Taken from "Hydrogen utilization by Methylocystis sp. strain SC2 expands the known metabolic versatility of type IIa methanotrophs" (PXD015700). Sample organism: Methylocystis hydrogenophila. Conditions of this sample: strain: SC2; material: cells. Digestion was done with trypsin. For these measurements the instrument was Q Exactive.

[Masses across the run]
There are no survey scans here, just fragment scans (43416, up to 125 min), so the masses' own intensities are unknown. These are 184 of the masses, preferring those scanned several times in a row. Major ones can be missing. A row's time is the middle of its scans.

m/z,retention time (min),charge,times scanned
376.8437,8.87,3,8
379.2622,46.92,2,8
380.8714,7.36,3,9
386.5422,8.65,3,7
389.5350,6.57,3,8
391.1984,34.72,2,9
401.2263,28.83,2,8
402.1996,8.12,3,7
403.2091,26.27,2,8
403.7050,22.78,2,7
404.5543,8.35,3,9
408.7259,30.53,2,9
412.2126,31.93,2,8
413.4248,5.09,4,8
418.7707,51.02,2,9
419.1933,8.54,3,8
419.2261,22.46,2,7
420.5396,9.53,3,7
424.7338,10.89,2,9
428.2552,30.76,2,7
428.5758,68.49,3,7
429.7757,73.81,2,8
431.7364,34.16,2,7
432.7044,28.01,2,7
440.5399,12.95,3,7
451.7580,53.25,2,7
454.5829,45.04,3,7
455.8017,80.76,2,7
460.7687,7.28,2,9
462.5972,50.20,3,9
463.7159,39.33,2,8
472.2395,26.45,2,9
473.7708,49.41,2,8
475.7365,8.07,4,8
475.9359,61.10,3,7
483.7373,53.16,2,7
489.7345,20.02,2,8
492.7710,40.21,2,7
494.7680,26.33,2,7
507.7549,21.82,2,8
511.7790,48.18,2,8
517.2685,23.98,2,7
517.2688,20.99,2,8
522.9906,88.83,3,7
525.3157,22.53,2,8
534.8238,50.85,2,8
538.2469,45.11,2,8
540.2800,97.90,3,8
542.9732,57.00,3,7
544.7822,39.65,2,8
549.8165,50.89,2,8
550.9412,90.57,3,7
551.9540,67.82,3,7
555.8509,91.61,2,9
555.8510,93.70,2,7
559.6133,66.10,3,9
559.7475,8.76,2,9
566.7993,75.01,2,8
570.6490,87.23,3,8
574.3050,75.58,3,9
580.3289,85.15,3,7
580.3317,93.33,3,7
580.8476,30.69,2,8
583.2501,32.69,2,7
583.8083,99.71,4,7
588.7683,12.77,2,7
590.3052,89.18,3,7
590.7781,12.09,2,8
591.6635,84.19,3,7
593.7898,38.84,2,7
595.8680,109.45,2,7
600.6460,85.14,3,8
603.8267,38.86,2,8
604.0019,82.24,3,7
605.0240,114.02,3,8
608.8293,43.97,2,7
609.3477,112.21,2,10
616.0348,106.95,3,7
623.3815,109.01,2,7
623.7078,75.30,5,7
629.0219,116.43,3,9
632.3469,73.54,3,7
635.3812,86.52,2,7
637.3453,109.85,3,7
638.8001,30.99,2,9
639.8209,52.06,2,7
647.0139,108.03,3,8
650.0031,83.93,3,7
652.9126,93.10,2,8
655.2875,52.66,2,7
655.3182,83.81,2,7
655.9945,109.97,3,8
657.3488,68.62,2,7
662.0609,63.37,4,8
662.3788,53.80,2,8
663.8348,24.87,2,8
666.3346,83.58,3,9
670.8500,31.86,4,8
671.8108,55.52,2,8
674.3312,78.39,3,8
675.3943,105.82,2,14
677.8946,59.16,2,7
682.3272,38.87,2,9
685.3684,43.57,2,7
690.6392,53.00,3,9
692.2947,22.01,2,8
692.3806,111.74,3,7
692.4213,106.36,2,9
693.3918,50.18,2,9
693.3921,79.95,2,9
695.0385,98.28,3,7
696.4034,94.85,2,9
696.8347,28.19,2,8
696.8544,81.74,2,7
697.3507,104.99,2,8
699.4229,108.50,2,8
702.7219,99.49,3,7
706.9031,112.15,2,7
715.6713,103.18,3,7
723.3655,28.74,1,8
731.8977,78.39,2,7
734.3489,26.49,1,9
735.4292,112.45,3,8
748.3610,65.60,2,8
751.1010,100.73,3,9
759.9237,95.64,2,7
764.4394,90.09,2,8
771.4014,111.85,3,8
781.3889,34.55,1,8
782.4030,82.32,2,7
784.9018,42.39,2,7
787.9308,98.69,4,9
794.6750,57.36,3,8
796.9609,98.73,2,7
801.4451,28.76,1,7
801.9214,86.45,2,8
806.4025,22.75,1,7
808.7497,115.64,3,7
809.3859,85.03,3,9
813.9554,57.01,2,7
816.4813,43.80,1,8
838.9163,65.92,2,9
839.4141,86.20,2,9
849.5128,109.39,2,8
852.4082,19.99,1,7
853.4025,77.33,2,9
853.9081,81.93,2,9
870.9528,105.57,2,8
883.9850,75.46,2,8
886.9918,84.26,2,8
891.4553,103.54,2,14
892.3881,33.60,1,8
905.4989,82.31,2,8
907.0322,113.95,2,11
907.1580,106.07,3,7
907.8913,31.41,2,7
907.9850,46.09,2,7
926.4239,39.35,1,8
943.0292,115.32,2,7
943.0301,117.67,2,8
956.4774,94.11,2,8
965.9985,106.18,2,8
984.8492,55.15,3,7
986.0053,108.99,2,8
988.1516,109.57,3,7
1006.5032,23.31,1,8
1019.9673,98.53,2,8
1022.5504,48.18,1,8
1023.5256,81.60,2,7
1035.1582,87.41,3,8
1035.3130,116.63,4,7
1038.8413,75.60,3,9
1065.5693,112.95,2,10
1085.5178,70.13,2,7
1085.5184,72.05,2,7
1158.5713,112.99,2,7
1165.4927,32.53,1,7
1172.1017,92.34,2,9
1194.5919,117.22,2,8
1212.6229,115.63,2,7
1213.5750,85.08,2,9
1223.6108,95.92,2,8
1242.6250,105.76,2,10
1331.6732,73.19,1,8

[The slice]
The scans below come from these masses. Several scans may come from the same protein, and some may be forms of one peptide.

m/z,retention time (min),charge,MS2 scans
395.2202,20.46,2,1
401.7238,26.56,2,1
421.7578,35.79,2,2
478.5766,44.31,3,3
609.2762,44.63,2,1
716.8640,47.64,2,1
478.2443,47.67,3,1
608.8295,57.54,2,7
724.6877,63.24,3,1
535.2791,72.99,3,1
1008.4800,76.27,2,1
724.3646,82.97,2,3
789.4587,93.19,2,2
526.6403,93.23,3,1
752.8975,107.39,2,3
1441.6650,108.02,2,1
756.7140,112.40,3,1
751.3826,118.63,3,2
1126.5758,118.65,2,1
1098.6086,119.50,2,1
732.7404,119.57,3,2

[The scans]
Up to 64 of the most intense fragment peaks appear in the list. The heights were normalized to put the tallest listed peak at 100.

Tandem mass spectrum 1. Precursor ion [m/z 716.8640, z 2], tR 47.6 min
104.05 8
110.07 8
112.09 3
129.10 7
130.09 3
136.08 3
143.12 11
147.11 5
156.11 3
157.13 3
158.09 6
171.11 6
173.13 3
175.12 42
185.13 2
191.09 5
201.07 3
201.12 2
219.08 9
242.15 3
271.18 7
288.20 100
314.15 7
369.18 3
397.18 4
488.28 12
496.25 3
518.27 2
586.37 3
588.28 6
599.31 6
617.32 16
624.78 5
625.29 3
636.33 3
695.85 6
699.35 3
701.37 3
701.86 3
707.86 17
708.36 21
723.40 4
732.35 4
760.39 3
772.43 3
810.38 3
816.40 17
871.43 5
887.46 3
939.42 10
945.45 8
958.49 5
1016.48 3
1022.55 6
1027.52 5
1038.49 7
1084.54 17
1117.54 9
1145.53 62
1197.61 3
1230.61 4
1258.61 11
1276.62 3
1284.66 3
Call: MSLGGVRDEAEIR
Match confidence: 0.99
Fragment ions: 175.12 [y1] | 288.20 [y2] | 488.28 [y4] | 617.32 [y5] | 732.35 [y6] | 219.08 [b2] | 701.37 [b7] | 816.40 [b8] | 945.45 [b9] | 1016.48 [b10] | 1145.53 [b11] | 1258.61 [b12] | 158.09 [y1-NH3] | 271.18 [y2-NH3] | 599.31 [y5-H2O] | 871.43 [y7-NH3] | 1027.52 [y9-NH3] | 1084.54 [y10-NH3] | 1284.66 [y12-NH3] | 201.07 [b2-H2O] | 314.15 [b3-H2O] | 191.09 [a2] | 1117.54 [a11] | 1230.61 [a12] | 707.86 [precursor-H2O^2] | 708.36 [precursor-NH3^2] | 143.12 [int. LG-CO] | 171.11 [int. LG] | 173.13 [int. SL-CO] | 201.12 [int. SL] | 104.05 [imm(M)] | 112.09 [imm(R-NH3)]

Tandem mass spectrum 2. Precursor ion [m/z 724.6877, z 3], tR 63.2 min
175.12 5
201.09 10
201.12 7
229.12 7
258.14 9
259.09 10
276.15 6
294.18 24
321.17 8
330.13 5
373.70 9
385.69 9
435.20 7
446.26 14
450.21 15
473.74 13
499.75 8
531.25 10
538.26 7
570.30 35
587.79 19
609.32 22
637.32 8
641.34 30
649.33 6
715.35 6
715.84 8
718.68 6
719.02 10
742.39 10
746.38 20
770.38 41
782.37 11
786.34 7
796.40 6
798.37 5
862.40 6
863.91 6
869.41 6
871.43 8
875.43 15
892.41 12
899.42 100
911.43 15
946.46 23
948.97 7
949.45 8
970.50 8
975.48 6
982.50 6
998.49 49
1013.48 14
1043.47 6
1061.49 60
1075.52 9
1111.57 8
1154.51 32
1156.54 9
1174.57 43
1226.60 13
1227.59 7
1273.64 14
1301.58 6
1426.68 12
Call: no confident match

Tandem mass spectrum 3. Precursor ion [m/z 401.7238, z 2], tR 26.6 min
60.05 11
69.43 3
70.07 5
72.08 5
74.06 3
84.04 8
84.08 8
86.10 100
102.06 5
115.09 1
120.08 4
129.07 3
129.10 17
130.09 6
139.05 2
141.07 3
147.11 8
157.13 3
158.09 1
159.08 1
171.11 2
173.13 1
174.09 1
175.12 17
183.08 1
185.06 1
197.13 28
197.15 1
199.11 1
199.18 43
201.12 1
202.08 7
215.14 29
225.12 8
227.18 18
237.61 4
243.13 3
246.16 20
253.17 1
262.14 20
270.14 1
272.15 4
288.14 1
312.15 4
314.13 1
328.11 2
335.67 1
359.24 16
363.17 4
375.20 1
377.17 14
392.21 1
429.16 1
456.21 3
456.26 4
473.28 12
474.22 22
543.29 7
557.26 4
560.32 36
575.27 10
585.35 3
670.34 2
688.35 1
Call: ELSNLAR
Match confidence: 0.90
Fragment ions: 175.12 [y1] | 246.16 [y2] | 359.24 [y3] | 473.28 [y4] | 560.32 [y5] | 243.13 [b2] | 158.09 [y1-NH3] | 456.26 [y4-NH3] | 543.29 [y5-NH3] | 272.15 [y5-NH3^2] | 225.12 [b2-H2O] | 312.15 [b3-H2O] | 102.06 [a1] | 215.14 [a2] | 173.13 [int. LS-CO] | 174.09 [int. SN-CO] | 201.12 [int. LS] | 202.08 [int. SN] | 60.05 [imm(S)] | 84.04 [imm(E-H2O)] | 86.10 [imm(L/I)]

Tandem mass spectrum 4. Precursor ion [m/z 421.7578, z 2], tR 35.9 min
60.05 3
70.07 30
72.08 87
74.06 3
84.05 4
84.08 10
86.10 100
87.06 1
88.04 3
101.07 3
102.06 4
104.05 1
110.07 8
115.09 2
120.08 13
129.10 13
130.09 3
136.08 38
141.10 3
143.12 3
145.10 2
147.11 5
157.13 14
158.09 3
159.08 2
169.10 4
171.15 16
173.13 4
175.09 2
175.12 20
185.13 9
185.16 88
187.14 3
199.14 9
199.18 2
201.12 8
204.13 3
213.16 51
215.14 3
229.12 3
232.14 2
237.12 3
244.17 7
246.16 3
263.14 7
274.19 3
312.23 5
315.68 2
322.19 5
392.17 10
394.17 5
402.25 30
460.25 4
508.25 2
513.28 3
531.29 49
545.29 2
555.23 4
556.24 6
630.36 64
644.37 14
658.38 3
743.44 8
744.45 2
Call: VLVEGVAR
Match confidence: 0.99
Fragment ions: 175.12 [y1] | 246.16 [y2] | 402.25 [y4] | 531.29 [y5] | 630.36 [y6] | 315.68 [y6^2] | 743.44 [y7] | 213.16 [b2] | 312.23 [b3] | 158.09 [y1-NH3] | 513.28 [y5-H2O] | 185.16 [a2] | 201.12 [int. VE-CO] | 229.12 [int. VE] | 72.08 [imm(V)] | 84.05 [imm(E-H2O)] | 86.10 [imm(L/I)] | 102.06 [imm(E)]

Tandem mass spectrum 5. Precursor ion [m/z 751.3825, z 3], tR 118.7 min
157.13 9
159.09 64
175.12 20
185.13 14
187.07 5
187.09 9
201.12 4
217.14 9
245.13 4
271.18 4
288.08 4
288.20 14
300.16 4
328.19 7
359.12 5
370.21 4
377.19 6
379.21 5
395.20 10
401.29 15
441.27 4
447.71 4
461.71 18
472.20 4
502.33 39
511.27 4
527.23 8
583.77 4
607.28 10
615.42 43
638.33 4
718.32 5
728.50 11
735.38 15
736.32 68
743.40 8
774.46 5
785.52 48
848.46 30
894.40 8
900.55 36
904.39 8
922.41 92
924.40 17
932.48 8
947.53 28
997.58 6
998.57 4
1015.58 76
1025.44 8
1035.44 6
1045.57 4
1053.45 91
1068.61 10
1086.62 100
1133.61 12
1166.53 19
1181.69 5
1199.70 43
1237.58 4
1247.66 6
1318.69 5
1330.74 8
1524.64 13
Call: HGLSPDEWMIADDGLLTLIR
Match confidence: 0.99
Fragment ions: 175.12 [y1] | 288.20 [y2] | 401.29 [y3] | 502.33 [y4] | 615.42 [y5] | 728.50 [y6] | 785.52 [y7] | 900.55 [y8] | 1015.58 [y9] | 1086.62 [y10] | 1199.70 [y11] | 1330.74 [y12] | 395.20 [b4] | 607.28 [b6] | 736.32 [b7] | 922.41 [b8] | 461.71 [b8^2] | 1053.45 [b9] | 527.23 [b9^2] | 1166.53 [b10] | 583.77 [b10^2] | 1237.58 [b11] | 1524.64 [b14] | 271.18 [y2-NH3] | 1068.61 [y10-H2O] | 1181.69 [y11-H2O] | 377.19 [b4-H2O] | 718.32 [b7-H2O] | 904.39 [b8-H2O] | 1035.44 [b9-H2O] | 187.07 [int. AD] | 201.12 [int. LS] | 217.14 [int. MI-CO] | 245.13 [int. MI] | 288.08 [int. DDG] | 300.16 [int. IAD] | 359.12 [int. ADDG] | 159.09 [imm(W)]
Further peaks fit a co-eluting peptide: LAANWVINELFGR/2 at m/z 751.91, with 185.13 [b2] | 370.21 [b4] | 379.21 [y3] | 735.38 [y6] | 848.46 [y7] | 947.53 [y8] | 1133.61 [y9] | 1247.66 [y10] | 1318.69 [y11]

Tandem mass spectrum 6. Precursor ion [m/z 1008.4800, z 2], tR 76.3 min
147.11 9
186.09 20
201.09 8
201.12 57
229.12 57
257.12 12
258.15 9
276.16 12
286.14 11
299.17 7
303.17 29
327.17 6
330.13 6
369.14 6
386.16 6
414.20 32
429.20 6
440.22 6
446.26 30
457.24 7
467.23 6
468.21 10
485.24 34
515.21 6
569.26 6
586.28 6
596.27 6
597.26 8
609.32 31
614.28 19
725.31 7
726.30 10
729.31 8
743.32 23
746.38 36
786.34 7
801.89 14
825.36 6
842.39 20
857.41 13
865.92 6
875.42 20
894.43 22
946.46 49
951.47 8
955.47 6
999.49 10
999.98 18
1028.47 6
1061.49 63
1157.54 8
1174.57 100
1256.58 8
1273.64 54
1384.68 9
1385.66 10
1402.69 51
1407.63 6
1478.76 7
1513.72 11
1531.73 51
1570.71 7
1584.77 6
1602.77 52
Call: no reliable match

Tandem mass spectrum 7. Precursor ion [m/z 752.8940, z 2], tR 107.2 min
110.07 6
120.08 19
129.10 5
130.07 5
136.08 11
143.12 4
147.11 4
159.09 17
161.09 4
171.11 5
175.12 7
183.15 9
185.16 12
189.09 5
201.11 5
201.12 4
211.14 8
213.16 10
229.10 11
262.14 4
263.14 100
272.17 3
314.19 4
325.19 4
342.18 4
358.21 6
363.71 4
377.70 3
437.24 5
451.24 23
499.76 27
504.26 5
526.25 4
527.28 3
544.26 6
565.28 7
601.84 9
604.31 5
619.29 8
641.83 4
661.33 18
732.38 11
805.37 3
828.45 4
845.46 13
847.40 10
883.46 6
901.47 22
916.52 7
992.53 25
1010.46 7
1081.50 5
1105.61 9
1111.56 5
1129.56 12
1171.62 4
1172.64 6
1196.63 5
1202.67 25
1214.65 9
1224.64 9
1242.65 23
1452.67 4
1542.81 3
Call: TSNPLFLLDEIDK
Match confidence: 0.99
Fragment ions: 147.11 [y1] | 262.14 [y2] | 504.26 [y4] | 619.29 [y5] | 732.38 [y6] | 845.46 [y7] | 992.53 [y8] | 1105.61 [y9] | 1202.67 [y10] | 601.84 [y10^2] | 189.09 [b2] | 129.10 [y1-H2O] | 161.09 [a2] | 325.19 [int. NPL] | 358.21 [int. PLF] | 120.08 [imm(F)]

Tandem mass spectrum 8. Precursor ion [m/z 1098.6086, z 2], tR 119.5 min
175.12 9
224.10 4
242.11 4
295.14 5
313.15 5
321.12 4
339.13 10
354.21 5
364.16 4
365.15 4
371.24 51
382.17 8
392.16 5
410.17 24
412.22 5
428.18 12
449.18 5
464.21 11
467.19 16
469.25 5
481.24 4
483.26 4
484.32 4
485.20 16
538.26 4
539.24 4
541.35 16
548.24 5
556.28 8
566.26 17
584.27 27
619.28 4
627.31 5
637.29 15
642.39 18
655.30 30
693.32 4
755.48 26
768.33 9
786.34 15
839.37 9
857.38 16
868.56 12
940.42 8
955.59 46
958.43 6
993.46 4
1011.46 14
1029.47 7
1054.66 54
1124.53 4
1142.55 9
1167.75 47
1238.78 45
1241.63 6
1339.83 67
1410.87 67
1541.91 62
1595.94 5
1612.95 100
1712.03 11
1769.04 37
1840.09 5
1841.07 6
Call: DGPSAGVAMATAIVSIITGIPVR
Match confidence: 0.99
Fragment ions: 175.12 [y1] | 371.24 [y3] | 484.32 [y4] | 541.35 [y5] | 642.39 [y6] | 755.48 [y7] | 868.56 [y8] | 955.59 [y9] | 1054.66 [y10] | 1167.75 [y11] | 1238.78 [y12] | 1339.83 [y13] | 1410.87 [y14] | 1541.91 [y15] | 1612.95 [y16] | 1712.03 [y17] | 1769.04 [y18] | 428.18 [b5] | 485.20 [b6] | 584.27 [b7] | 655.30 [b8] | 786.34 [b9] | 857.38 [b10] | 958.43 [b11] | 1029.47 [b12] | 1142.55 [b13] | 1241.63 [b14] | 354.21 [y3-NH3] | 339.13 [b4-H2O] | 410.17 [b5-H2O] | 467.19 [b6-H2O] | 566.26 [b7-H2O] | 637.29 [b8-H2O] | 768.33 [b9-H2O] | 839.37 [b10-H2O] | 940.42 [b11-H2O] | 1011.46 [b12-H2O] | 242.11 [a3] | 556.28 [a7] | 627.31 [a8] | 313.15 [int. GPSA] | 412.22 [int. PSAGV] | 483.26 [int. PSAGVA]

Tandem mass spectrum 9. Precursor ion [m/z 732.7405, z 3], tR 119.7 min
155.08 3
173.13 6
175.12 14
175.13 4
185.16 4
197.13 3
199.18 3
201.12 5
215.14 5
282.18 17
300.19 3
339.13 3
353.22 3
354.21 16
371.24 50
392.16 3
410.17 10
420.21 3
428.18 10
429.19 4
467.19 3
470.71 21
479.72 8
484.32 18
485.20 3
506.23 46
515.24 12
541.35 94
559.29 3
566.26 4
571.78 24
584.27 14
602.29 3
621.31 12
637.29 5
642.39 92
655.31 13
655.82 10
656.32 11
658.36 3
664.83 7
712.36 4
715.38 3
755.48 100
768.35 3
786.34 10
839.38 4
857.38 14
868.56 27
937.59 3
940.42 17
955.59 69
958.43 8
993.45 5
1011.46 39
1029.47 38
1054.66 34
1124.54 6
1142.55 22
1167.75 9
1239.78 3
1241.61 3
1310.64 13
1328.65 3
The same neutral mass as scan 8, in a different charge state and at about the same time. The peaks in common include that scan's y4, y5, y6, y7, y8, y9, y10 and y11.
Call: DGPSAGVAMATAIVSIITGIPVR
Match confidence: 0.99
Fragment ions: 175.12 [y1] | 371.24 [y3] | 484.32 [y4] | 541.35 [y5] | 642.39 [y6] | 755.48 [y7] | 868.56 [y8] | 955.59 [y9] | 1054.66 [y10] | 1167.75 [y11] | 428.18 [b5] | 485.20 [b6] | 584.27 [b7] | 655.31 [b8] | 786.34 [b9] | 857.38 [b10] | 958.43 [b11] | 1029.47 [b12] | 1142.55 [b13] | 1241.61 [b14] | 1328.65 [b15] | 354.21 [y3-NH3] | 937.59 [y9-H2O] | 339.13 [b4-H2O] | 410.17 [b5-H2O] | 467.19 [b6-H2O] | 566.26 [b7-H2O] | 637.29 [b8-H2O] | 940.42 [b11-H2O] | 1011.46 [b12-H2O] | 1124.54 [b13-H2O] | 1310.64 [b15-H2O] | 155.08 [int. GP] | 173.13 [int. SI-CO] | 197.13 [int. PV] | 201.12 [int. SI] | 215.14 [int. IT] | 282.18 [int. IVS-H2O] | 300.19 [int. IVS]

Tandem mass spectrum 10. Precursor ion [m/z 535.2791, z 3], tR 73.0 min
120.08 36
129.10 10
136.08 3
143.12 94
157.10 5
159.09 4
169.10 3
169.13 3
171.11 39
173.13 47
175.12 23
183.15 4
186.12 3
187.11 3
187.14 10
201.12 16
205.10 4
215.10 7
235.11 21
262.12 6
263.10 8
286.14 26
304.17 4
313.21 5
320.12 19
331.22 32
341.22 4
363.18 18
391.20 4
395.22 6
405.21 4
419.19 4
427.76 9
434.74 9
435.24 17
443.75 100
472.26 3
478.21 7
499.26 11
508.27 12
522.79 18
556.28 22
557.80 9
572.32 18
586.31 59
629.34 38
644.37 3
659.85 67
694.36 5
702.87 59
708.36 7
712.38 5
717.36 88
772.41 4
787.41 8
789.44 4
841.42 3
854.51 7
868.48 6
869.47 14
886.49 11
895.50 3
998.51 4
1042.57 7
Call: AVDFGVEPPVFDRR
Match confidence: 0.99
Fragment ions: 175.12 [y1] | 331.22 [y2] | 789.44 [y6] | 395.22 [y6^2] | 886.49 [y7] | 443.75 [y7^2] | 508.27 [y8^2] | 557.80 [y9^2] | 586.31 [y10^2] | 659.85 [y11^2] | 717.36 [y12^2] | 171.11 [b2] | 286.14 [b3] | 313.21 [y2-H2O] | 772.41 [y6-NH3] | 868.48 [y7-H2O] | 869.47 [y7-NH3] | 434.74 [y7-H2O^2] | 435.24 [y7-NH3^2] | 998.51 [y8-NH3] | 499.26 [y8-H2O^2] | 708.36 [y12-H2O^2] | 143.12 [a2] | 129.10 [int. GV-CO] | 157.10 [int. GV] | 187.11 [int. VD-CO] | 205.10 [int. FG] | 215.10 [int. VD] | 235.11 [int. DF-CO] | 263.10 [int. DF] | 304.17 [int. FGV] | 320.12 [int. DFG] | 419.19 [int. VDFG] | 556.28 [int. PPVFD] | 712.38 [int. PPVFDR] | 120.08 [imm(F)]

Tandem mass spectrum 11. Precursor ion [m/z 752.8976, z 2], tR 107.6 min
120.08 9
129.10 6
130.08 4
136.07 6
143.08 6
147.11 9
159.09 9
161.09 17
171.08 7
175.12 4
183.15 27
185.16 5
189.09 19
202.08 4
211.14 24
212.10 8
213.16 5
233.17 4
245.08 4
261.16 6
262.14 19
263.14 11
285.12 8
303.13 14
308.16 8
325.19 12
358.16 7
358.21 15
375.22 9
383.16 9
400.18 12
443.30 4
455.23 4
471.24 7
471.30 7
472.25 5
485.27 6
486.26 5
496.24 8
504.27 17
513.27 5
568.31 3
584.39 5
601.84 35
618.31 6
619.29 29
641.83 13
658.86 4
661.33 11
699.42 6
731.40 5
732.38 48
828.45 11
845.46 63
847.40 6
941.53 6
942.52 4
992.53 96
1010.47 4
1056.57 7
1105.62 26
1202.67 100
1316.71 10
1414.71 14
The same precursor as scan 7 and at about the same time. Shared peaks include that scan's y4, y5, y6, y7, y8, y9, y10 and y10^2.
Call: TSNPLFLLDEIDK
Match confidence: 0.99
Fragment ions: 147.11 [y1] | 262.14 [y2] | 375.22 [y3] | 504.27 [y4] | 619.29 [y5] | 732.38 [y6] | 845.46 [y7] | 992.53 [y8] | 1105.62 [y9] | 1202.67 [y10] | 601.84 [y10^2] | 1316.71 [y11] | 658.86 [y11^2] | 189.09 [b2] | 303.13 [b3] | 400.18 [b4] | 513.27 [b5] | 130.08 [y1-NH3] | 486.26 [y4-H2O] | 171.08 [b2-H2O] | 285.12 [b3-H2O] | 383.16 [b4-NH3] | 496.24 [b5-NH3] | 161.09 [a2] | 485.27 [a5] | 183.15 [int. PL-CO] | 202.08 [int. SN] | 211.14 [int. PL] | 212.10 [int. NP] | 233.17 [int. LF-CO] | 245.08 [int. DE] | 261.16 [int. LF] | 325.19 [int. NPL] | 120.08 [imm(F)]

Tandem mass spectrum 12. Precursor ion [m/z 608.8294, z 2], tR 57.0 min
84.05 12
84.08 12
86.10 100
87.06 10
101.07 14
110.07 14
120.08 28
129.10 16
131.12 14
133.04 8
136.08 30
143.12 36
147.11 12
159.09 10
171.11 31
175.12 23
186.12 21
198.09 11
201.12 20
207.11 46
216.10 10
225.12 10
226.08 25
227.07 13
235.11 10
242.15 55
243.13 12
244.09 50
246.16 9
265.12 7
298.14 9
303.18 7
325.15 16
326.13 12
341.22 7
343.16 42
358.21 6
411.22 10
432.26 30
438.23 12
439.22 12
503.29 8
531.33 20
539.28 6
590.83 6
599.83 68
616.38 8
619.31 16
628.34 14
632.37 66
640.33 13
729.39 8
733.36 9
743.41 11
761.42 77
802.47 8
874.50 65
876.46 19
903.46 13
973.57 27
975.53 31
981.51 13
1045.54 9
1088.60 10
Call: QDVLETVSVAR
Match confidence: 0.99
Fragment ions: 175.12 [y1] | 246.16 [y2] | 432.26 [y4] | 531.33 [y5] | 632.37 [y6] | 761.42 [y7] | 874.50 [y8] | 973.57 [y9] | 1088.60 [y10] | 244.09 [b2] | 343.16 [b3] | 743.41 [y7-H2O] | 226.08 [b2-H2O] | 227.07 [b2-NH3] | 325.15 [b3-H2O] | 326.13 [b3-NH3] | 438.23 [b4-H2O] | 439.22 [b4-NH3] | 101.07 [a1] | 216.10 [a2] | 599.83 [precursor-H2O^2] | 143.12 [int. VA-CO] | 171.11 [int. VA] | 201.12 [int. TV] | 225.12 [int. LE-H2O] | 243.13 [int. LE] | 84.05 [imm(E-H2O)] | 86.10 [imm(L/I)]
Further peaks fit a co-eluting peptide: GDNEWITVGAR/2 at m/z 609.30, with 303.18 [y3] | 503.29 [y5] | 616.38 [y6] | 1045.54 [y9]

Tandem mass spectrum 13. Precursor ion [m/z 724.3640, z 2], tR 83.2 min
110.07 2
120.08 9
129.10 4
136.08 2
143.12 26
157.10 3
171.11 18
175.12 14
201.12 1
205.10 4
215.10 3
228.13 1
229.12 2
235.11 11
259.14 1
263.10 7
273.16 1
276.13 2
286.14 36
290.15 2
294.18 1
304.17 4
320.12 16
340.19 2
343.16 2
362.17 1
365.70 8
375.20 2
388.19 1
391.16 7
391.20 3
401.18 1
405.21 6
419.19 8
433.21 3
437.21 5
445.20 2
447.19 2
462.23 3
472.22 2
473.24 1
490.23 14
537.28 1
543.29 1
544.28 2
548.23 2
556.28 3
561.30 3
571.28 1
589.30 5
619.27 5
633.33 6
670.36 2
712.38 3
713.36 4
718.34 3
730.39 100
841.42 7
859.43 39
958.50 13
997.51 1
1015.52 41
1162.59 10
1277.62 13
Against scan 10, the neutral mass is about 156.10 Da lighter. Shared peaks include that scan's b2, b3 and y1. Moved by the same mass, divided by the ion's charge: scan 10's y6 to 633.33 (y5 here), y7 to 730.39 (y6 here), y7^2 to 365.70 (y6^2 here).
Call: AVDFGVEPPVFDR
Match confidence: 0.99
Fragment ions: 175.12 [y1] | 290.15 [y2] | 437.21 [y3] | 633.33 [y5] | 730.39 [y6] | 365.70 [y6^2] | 859.43 [y7] | 958.50 [y8] | 1015.52 [y9] | 1162.59 [y10] | 1277.62 [y11] | 171.11 [b2] | 286.14 [b3] | 433.21 [b4] | 490.23 [b5] | 589.30 [b6] | 718.34 [b7] | 712.38 [y6-H2O] | 713.36 [y6-NH3] | 841.42 [y7-H2O] | 997.51 [y9-H2O] | 472.22 [b5-H2O] | 143.12 [a2] | 405.21 [a4] | 462.23 [a5] | 561.30 [a6] | 129.10 [int. GV-CO] | 157.10 [int. GV] | 201.12 [int. VE-CO] | 205.10 [int. FG] | 215.10 [int. VD] | 229.12 [int. VE] | 235.11 [int. DF-CO] | 263.10 [int. DF] | 294.18 [int. PPV] | 304.17 [int. FGV] | 320.12 [int. DFG] | 362.17 [int. VDF] | 419.19 [int. VDFG] | 556.28 [int. PPVFD] | 120.08 [imm(F)]

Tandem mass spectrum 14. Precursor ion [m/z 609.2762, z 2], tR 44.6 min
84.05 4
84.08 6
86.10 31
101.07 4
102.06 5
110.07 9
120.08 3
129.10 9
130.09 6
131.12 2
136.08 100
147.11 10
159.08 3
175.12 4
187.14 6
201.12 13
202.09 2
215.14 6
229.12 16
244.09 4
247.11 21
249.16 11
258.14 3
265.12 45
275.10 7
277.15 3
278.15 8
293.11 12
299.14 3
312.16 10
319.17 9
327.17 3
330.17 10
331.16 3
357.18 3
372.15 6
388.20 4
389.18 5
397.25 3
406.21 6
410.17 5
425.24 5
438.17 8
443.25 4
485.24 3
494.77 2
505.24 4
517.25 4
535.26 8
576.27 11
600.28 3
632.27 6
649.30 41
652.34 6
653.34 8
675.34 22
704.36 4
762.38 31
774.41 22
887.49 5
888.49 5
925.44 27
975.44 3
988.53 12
Call: EYYLNEQMK
Match confidence: 0.99
Fragment ions: 147.11 [y1] | 278.15 [y2] | 406.21 [y3] | 535.26 [y4] | 649.30 [y5] | 762.38 [y6] | 925.44 [y7] | 293.11 [b2] | 129.10 [y1-H2O] | 130.09 [y1-NH3] | 388.20 [y3-H2O] | 389.18 [y3-NH3] | 517.25 [y4-H2O] | 632.27 [y5-NH3] | 275.10 [b2-H2O] | 438.17 [b3-H2O] | 102.06 [a1] | 265.12 [a2] | 244.09 [int. NE] | 249.16 [int. YL-CO] | 277.15 [int. YL] | 357.18 [int. LNE] | 372.15 [int. NEQ] | 485.24 [int. LNEQ] | 84.05 [imm(E-H2O)] | 84.08 [imm(K-NH3)] | 86.10 [imm(L/I)] | 101.07 [imm(Q)] | 136.08 [imm(Y)]
Further peaks fit a co-eluting peptide: VETIVVAADGSR/2 at m/z 608.83, with 175.12 [y1] | 229.12 [b2] | 319.17 [y3] | 330.17 [b3] | 443.25 [b4] | 505.24 [y5] | 576.27 [y6] | 675.34 [y7] | 774.41 [y8] | 887.49 [y9]

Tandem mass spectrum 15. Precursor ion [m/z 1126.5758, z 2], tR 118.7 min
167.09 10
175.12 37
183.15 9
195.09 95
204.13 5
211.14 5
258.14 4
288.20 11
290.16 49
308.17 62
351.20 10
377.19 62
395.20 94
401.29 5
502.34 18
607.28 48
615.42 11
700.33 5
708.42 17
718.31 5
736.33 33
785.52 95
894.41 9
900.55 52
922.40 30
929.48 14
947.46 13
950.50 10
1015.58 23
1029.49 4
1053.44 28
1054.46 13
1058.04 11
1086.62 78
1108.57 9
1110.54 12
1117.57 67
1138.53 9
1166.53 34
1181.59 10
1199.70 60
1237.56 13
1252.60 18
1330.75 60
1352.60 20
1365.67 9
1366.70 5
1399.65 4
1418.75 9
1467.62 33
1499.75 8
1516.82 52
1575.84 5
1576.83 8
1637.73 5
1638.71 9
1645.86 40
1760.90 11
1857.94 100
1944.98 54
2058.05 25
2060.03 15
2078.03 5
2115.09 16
The same neutral mass as scan 5, at another charge and at about the same time. The peaks in common include that scan's y4, y5, y7, y8, y9, y10, y11 and y12.
Call: HGLSPDEWMIADDGLLTLIR
Match confidence: 0.99
Fragment ions: 175.12 [y1] | 288.20 [y2] | 401.29 [y3] | 502.34 [y4] | 615.42 [y5] | 785.52 [y7] | 900.55 [y8] | 1015.58 [y9] | 1086.62 [y10] | 1199.70 [y11] | 1330.75 [y12] | 1516.82 [y13] | 1645.86 [y14] | 1760.90 [y15] | 1857.94 [y16] | 929.48 [y16^2] | 1944.98 [y17] | 2058.05 [y18] | 2115.09 [y19] | 1058.04 [y19^2] | 195.09 [b2] | 308.17 [b3] | 395.20 [b4] | 607.28 [b6] | 736.33 [b7] | 922.40 [b8] | 1053.44 [b9] | 1166.53 [b10] | 1237.56 [b11] | 1352.60 [b12] | 1467.62 [b13] | 1637.73 [b15] | 2078.03 [b19] | 290.16 [b3-H2O] | 377.19 [b4-H2O] | 718.31 [b7-H2O] | 2060.03 [b19-H2O] | 167.09 [a2] | 894.41 [a8] | 1138.53 [a10] | 1117.57 [precursor-H2O^2] | 258.14 [int. GLS]

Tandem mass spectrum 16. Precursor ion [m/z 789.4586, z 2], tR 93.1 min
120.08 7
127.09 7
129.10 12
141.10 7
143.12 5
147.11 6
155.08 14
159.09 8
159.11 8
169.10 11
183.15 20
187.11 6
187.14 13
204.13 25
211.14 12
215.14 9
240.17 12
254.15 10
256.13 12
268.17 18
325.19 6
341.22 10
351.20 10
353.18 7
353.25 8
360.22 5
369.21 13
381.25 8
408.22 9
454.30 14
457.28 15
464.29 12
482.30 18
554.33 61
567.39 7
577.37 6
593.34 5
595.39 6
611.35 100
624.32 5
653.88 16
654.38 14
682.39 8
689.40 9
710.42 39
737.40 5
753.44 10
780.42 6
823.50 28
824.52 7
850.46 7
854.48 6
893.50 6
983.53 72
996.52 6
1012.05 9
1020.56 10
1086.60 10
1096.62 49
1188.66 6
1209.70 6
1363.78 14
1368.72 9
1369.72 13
Call: LTGPILC[Carbamidomethyl]LVGPPGVGK
Match confidence: 0.99
Fragment ions: 147.11 [y1] | 204.13 [y2] | 360.22 [y4] | 457.28 [y5] | 554.33 [y6] | 611.35 [y7] | 710.42 [y8] | 823.50 [y9] | 983.53 [y10] | 1096.62 [y11] | 1209.70 [y12] | 653.88 [y13^2] | 1363.78 [y14] | 682.39 [y14^2] | 215.14 [b2] | 369.21 [b4] | 482.30 [b5] | 129.10 [y1-H2O] | 187.11 [y2-NH3] | 254.15 [b3-H2O] | 351.20 [b4-H2O] | 464.29 [b5-H2O] | 577.37 [b6-H2O] | 737.40 [b7-H2O] | 187.14 [a2] | 341.22 [a4] | 454.30 [a5] | 127.09 [int. GP-CO] | 155.08 [int. GP] | 183.15 [int. PI-CO] | 211.14 [int. PI] | 256.13 [int. TGP] | 268.17 [int. GPI] | 381.25 [int. GPIL] | 408.22 [int. PPGVG]

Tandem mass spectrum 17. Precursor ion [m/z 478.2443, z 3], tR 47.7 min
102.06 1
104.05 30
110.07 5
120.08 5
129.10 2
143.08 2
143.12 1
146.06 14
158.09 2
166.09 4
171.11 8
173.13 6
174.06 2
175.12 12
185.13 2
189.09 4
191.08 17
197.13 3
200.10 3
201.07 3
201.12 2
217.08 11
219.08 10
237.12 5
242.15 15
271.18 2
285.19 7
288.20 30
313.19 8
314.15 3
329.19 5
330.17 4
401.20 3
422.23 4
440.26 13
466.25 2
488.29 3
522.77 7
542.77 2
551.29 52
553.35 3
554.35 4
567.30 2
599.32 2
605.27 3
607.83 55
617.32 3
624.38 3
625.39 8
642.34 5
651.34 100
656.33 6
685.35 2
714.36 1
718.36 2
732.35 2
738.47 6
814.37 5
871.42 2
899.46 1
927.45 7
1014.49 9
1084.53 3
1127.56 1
The same neutral mass as scan 1, at another charge and at about the same time. The peaks in common include scan 1's b2, y1, y2, y4, y5 and y6.
Call: MSLGGVRDEAEIR
Match confidence: 0.99
Fragment ions: 175.12 [y1] | 288.20 [y2] | 488.29 [y4] | 617.32 [y5] | 732.35 [y6] | 522.77 [y9^2] | 551.29 [y10^2] | 607.83 [y11^2] | 651.34 [y12^2] | 219.08 [b2] | 158.09 [y1-NH3] | 271.18 [y2-NH3] | 599.32 [y5-H2O] | 871.42 [y7-NH3] | 1084.53 [y10-NH3] | 542.77 [y10-NH3^2] | 642.34 [y12-H2O^2] | 201.07 [b2-H2O] | 314.15 [b3-H2O] | 191.08 [a2] | 143.12 [int. LG-CO] | 171.11 [int. LG] | 173.13 [int. SL-CO] | 201.12 [int. SL] | 102.06 [imm(E)] | 104.05 [imm(M)]
Further peaks fit a co-eluting peptide: SELALPPAR/2 at m/z 477.27, with 217.08 [b2] | 330.17 [b3] | 401.20 [b4] | 440.26 [y4] | 553.35 [y5] | 624.38 [y6]

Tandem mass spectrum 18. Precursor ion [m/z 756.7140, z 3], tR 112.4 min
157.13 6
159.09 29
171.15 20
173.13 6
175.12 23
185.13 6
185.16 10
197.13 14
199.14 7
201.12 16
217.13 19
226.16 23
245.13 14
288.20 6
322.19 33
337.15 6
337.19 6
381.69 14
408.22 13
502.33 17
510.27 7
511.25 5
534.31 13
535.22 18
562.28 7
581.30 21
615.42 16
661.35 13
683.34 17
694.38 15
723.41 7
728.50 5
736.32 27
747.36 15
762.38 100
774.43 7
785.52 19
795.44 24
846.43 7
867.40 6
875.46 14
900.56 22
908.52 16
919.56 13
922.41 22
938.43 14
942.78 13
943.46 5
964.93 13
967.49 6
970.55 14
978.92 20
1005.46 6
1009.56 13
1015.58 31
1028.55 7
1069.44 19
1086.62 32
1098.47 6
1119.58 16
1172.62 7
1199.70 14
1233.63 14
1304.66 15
Compared with scan 15, the neutral mass is about 15.98 Da heavier. Shared peaks include that scan's y1, y2, y4, y5, y7, y9, y10 and y11. Shifted by that mass: scan 15's b9 to 1069.44.
Call: HGLSPDEWM[Oxidation]IADDGLLTLIR
Match confidence: 0.99
Fragment ions: 175.12 [y1] | 288.20 [y2] | 502.33 [y4] | 615.42 [y5] | 728.50 [y6] | 785.52 [y7] | 1015.58 [y9] | 1086.62 [y10] | 1199.70 [y11] | 736.32 [b7] | 922.41 [b8] | 1069.44 [b9] | 535.22 [b9^2] | 159.09 [imm(W)]

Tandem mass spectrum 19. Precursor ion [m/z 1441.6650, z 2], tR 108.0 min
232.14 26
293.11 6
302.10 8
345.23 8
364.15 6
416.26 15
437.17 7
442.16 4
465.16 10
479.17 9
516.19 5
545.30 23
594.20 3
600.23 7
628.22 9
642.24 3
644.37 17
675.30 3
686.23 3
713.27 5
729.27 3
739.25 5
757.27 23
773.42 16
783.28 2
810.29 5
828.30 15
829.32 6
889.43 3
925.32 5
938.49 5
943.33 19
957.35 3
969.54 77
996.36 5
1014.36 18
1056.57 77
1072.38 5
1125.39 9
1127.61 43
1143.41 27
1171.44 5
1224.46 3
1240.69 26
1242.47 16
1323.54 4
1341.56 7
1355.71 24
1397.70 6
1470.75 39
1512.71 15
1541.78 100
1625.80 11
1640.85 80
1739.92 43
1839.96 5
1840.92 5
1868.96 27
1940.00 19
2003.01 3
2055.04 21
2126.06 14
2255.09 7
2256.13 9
Call: ADDYYEADAEVVADDLASPVEVEALGR
Match confidence: 0.99
Fragment ions: 232.14 [y2] | 345.23 [y3] | 416.26 [y4] | 545.30 [y5] | 644.37 [y6] | 773.42 [y7] | 969.54 [y9] | 1056.57 [y10] | 1127.61 [y11] | 1240.69 [y12] | 1355.71 [y13] | 1470.75 [y14] | 1541.78 [y15] | 1640.85 [y16] | 1739.92 [y17] | 1868.96 [y18] | 1940.00 [y19] | 2055.04 [y20] | 2126.06 [y21] | 2255.09 [y22] | 302.10 [b3] | 465.16 [b4] | 628.22 [b5] | 757.27 [b6] | 828.30 [b7] | 943.33 [b8] | 1014.36 [b9] | 1143.41 [b10] | 1242.47 [b11] | 1341.56 [b12] | 739.25 [b6-H2O] | 810.29 [b7-H2O] | 925.32 [b8-H2O] | 996.36 [b9-H2O] | 1125.39 [b10-H2O] | 1224.46 [b11-H2O] | 1323.54 [b12-H2O] | 437.17 [a4] | 600.23 [a5] | 729.27 [a6] | 293.11 [int. YE] | 364.15 [int. YEA] | 442.16 [int. DYY] | 479.17 [int. YEAD]

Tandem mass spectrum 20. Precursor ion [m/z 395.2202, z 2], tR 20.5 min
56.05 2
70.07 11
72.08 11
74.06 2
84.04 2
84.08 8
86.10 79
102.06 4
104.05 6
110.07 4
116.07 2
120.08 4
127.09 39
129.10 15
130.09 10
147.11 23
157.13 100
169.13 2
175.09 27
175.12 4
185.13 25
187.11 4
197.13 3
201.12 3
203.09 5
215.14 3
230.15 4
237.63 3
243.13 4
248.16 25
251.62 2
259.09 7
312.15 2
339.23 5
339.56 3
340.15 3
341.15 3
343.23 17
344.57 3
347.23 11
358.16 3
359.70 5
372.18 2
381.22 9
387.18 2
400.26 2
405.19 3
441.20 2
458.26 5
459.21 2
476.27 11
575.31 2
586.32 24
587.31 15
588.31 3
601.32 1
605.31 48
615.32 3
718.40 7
Call: ALEEVTK
Match confidence: 0.98
Fragment ions: 147.11 [y1] | 248.16 [y2] | 347.23 [y3] | 476.27 [y4] | 605.31 [y5] | 718.40 [y6] | 359.70 [y6^2] | 185.13 [b2] | 129.10 [y1-H2O] | 130.09 [y1-NH3] | 230.15 [y2-H2O] | 458.26 [y4-H2O] | 157.13 [a2] | 201.12 [int. VT] | 215.14 [int. LE-CO] | 243.13 [int. LE] | 259.09 [int. EE] | 340.15 [int. EEV-H2O] | 358.16 [int. EEV] | 372.18 [int. LEE] | 459.21 [int. EEVT] | 72.08 [imm(V)] | 74.06 [imm(T)] | 84.04 [imm(E-H2O)] | 84.08 [imm(K-NH3)] | 86.10 [imm(L/I)] | 102.06 [imm(E)]

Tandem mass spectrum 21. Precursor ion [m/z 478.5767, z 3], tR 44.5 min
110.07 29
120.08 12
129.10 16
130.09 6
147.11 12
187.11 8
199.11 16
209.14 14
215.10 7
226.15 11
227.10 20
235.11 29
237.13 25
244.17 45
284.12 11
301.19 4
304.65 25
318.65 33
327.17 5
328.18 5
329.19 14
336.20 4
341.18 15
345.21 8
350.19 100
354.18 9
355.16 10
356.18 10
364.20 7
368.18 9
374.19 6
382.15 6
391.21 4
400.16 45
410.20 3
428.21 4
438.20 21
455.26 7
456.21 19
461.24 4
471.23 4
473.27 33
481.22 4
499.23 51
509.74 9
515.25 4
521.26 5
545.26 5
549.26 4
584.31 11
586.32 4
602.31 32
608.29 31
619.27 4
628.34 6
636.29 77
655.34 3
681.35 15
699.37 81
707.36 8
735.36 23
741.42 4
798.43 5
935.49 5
Call: DFHVHVPEGATPK
Match confidence: 0.99
Fragment ions: 147.11 [y1] | 244.17 [y2] | 345.21 [y3] | 473.27 [y5] | 602.31 [y6] | 699.37 [y7] | 350.19 [y7^2] | 798.43 [y8] | 935.49 [y9] | 586.32 [y11^2] | 400.16 [b3] | 499.23 [b4] | 636.29 [b5] | 318.65 [b5^2] | 735.36 [b6] | 368.18 [b6^2] | 481.22 [b8^2] | 509.74 [b9^2] | 545.26 [b10^2] | 129.10 [y1-H2O] | 130.09 [y1-NH3] | 226.15 [y2-H2O] | 455.26 [y5-H2O] | 584.31 [y6-H2O] | 681.35 [y7-H2O] | 341.18 [y7-H2O^2] | 391.21 [y8-NH3^2] | 382.15 [b3-H2O] | 235.11 [a2] | 471.23 [a4] | 608.29 [a5] | 707.36 [a6] | 199.11 [int. TP] | 209.14 [int. HV-CO] | 227.10 [int. PE] | 237.13 [int. HV] | 284.12 [int. PEG] | 327.17 [int. GATP] | 336.20 [int. VHV] | 355.16 [int. PEGA] | 374.19 [int. HVH] | 456.21 [int. PEGAT] | 521.26 [int. FHVH] | 110.07 [imm(H)] | 120.08 [imm(F)]

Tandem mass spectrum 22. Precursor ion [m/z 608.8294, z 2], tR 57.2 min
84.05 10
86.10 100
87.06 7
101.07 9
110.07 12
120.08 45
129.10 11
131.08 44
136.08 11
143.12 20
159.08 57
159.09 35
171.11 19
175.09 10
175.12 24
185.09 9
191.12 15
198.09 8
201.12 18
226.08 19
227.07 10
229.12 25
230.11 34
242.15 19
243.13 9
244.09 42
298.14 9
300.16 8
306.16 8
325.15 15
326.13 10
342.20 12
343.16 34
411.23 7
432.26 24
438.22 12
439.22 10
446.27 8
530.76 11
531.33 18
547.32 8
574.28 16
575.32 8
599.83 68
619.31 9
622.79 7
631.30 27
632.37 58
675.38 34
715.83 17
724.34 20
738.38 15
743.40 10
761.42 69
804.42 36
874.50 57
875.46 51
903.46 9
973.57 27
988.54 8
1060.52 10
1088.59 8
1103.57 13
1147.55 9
The same precursor as scan 12 and at about the same time. Shared peaks include scan 12's y1, y4, y5, y6, y7, y8, y9 and y10.
Call: QDVLETVSVAR
Match confidence: 0.99
Fragment ions: 175.12 [y1] | 432.26 [y4] | 531.33 [y5] | 632.37 [y6] | 761.42 [y7] | 874.50 [y8] | 973.57 [y9] | 1088.59 [y10] | 244.09 [b2] | 343.16 [b3] | 743.40 [y7-H2O] | 226.08 [b2-H2O] | 227.07 [b2-NH3] | 325.15 [b3-H2O] | 326.13 [b3-NH3] | 439.22 [b4-NH3] | 101.07 [a1] | 599.83 [precursor-H2O^2] | 143.12 [int. VA-CO] | 171.11 [int. VA] | 201.12 [int. TV] | 243.13 [int. LE] | 342.20 [int. VLE] | 84.05 [imm(E-H2O)] | 86.10 [imm(L/I)]

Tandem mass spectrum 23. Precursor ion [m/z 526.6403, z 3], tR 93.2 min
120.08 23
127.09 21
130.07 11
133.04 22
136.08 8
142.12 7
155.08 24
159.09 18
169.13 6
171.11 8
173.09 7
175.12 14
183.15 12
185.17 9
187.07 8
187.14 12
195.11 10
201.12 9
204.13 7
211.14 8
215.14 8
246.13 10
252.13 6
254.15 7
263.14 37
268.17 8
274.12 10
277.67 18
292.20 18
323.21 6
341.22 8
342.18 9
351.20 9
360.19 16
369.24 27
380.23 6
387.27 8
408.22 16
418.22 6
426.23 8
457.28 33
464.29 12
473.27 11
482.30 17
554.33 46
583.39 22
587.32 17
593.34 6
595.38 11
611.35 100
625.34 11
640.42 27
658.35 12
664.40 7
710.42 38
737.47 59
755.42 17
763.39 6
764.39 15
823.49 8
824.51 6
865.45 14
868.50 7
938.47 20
Same neutral mass as scan 16, at another charge and at about the same time. Shared peaks include scan 16's b2, b5, y2, y5, y6, y7 and y8.
Call: LTGPILC[Carbamidomethyl]LVGPPGVGK
Match confidence: 0.99
Fragment ions: 204.13 [y2] | 457.28 [y5] | 554.33 [y6] | 277.67 [y6^2] | 611.35 [y7] | 710.42 [y8] | 215.14 [b2] | 482.30 [b5] | 595.38 [b6] | 755.42 [b7] | 868.50 [b8] | 254.15 [b3-H2O] | 351.20 [b4-H2O] | 464.29 [b5-H2O] | 187.14 [a2] | 252.13 [int. GPP] | 268.17 [int. GPI] | 408.22 [int. PPGVG] | 133.04 [imm(C(cam))]

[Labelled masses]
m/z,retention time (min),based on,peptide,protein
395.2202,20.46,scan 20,ALEEVTK,lon
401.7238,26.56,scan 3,ELSNLAR,lon
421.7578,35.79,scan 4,VLVEGVAR,lon
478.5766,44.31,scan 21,DFHVHVPEGATPK,lon
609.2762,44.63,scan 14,EYYLNEQMK,lon
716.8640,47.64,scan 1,MSLGGVRDEAEIR,lon
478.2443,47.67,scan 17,MSLGGVRDEAEIR,lon
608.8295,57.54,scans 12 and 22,QDVLETVSVAR,lon
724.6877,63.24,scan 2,unlabelled,-
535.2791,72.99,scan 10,AVDFGVEPPVFDRR,lon
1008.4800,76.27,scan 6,unlabelled,-
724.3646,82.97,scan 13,AVDFGVEPPVFDR,lon
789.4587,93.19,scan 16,LTGPILC[Carbamidomethyl]LVGPPGVGK,lon
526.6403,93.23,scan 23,LTGPILC[Carbamidomethyl]LVGPPGVGK,lon
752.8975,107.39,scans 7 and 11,TSNPLFLLDEIDK,lon
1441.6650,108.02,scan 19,ADDYYEADAEVVADDLASPVEVEALGR,lon
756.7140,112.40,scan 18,HGLSPDEWM[Oxidation]IADDGLLTLIR,lon
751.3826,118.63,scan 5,HGLSPDEWMIADDGLLTLIR,lon
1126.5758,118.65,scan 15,HGLSPDEWMIADDGLLTLIR,lon
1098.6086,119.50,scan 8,DGPSAGVAMATAIVSIITGIPVR,lon
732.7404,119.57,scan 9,DGPSAGVAMATAIVSIITGIPVR,lon

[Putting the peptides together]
- Scans 1, 3, 4, 5, 7, 8, 9, 10, 11, 12, 13, 14, 15, 16, 17, 18, 19, 20, 21, 22 and 23: 14 peptides of Lon protease (lon, A0ABX6ELR3, Methylocystis rosea). These scans cover residues 45-51, 96-103, 112-138, 187-197, 233-241, 352-367, 385-397, 420-432, 519-538, 552-558 and 653-702 of its 807 residues.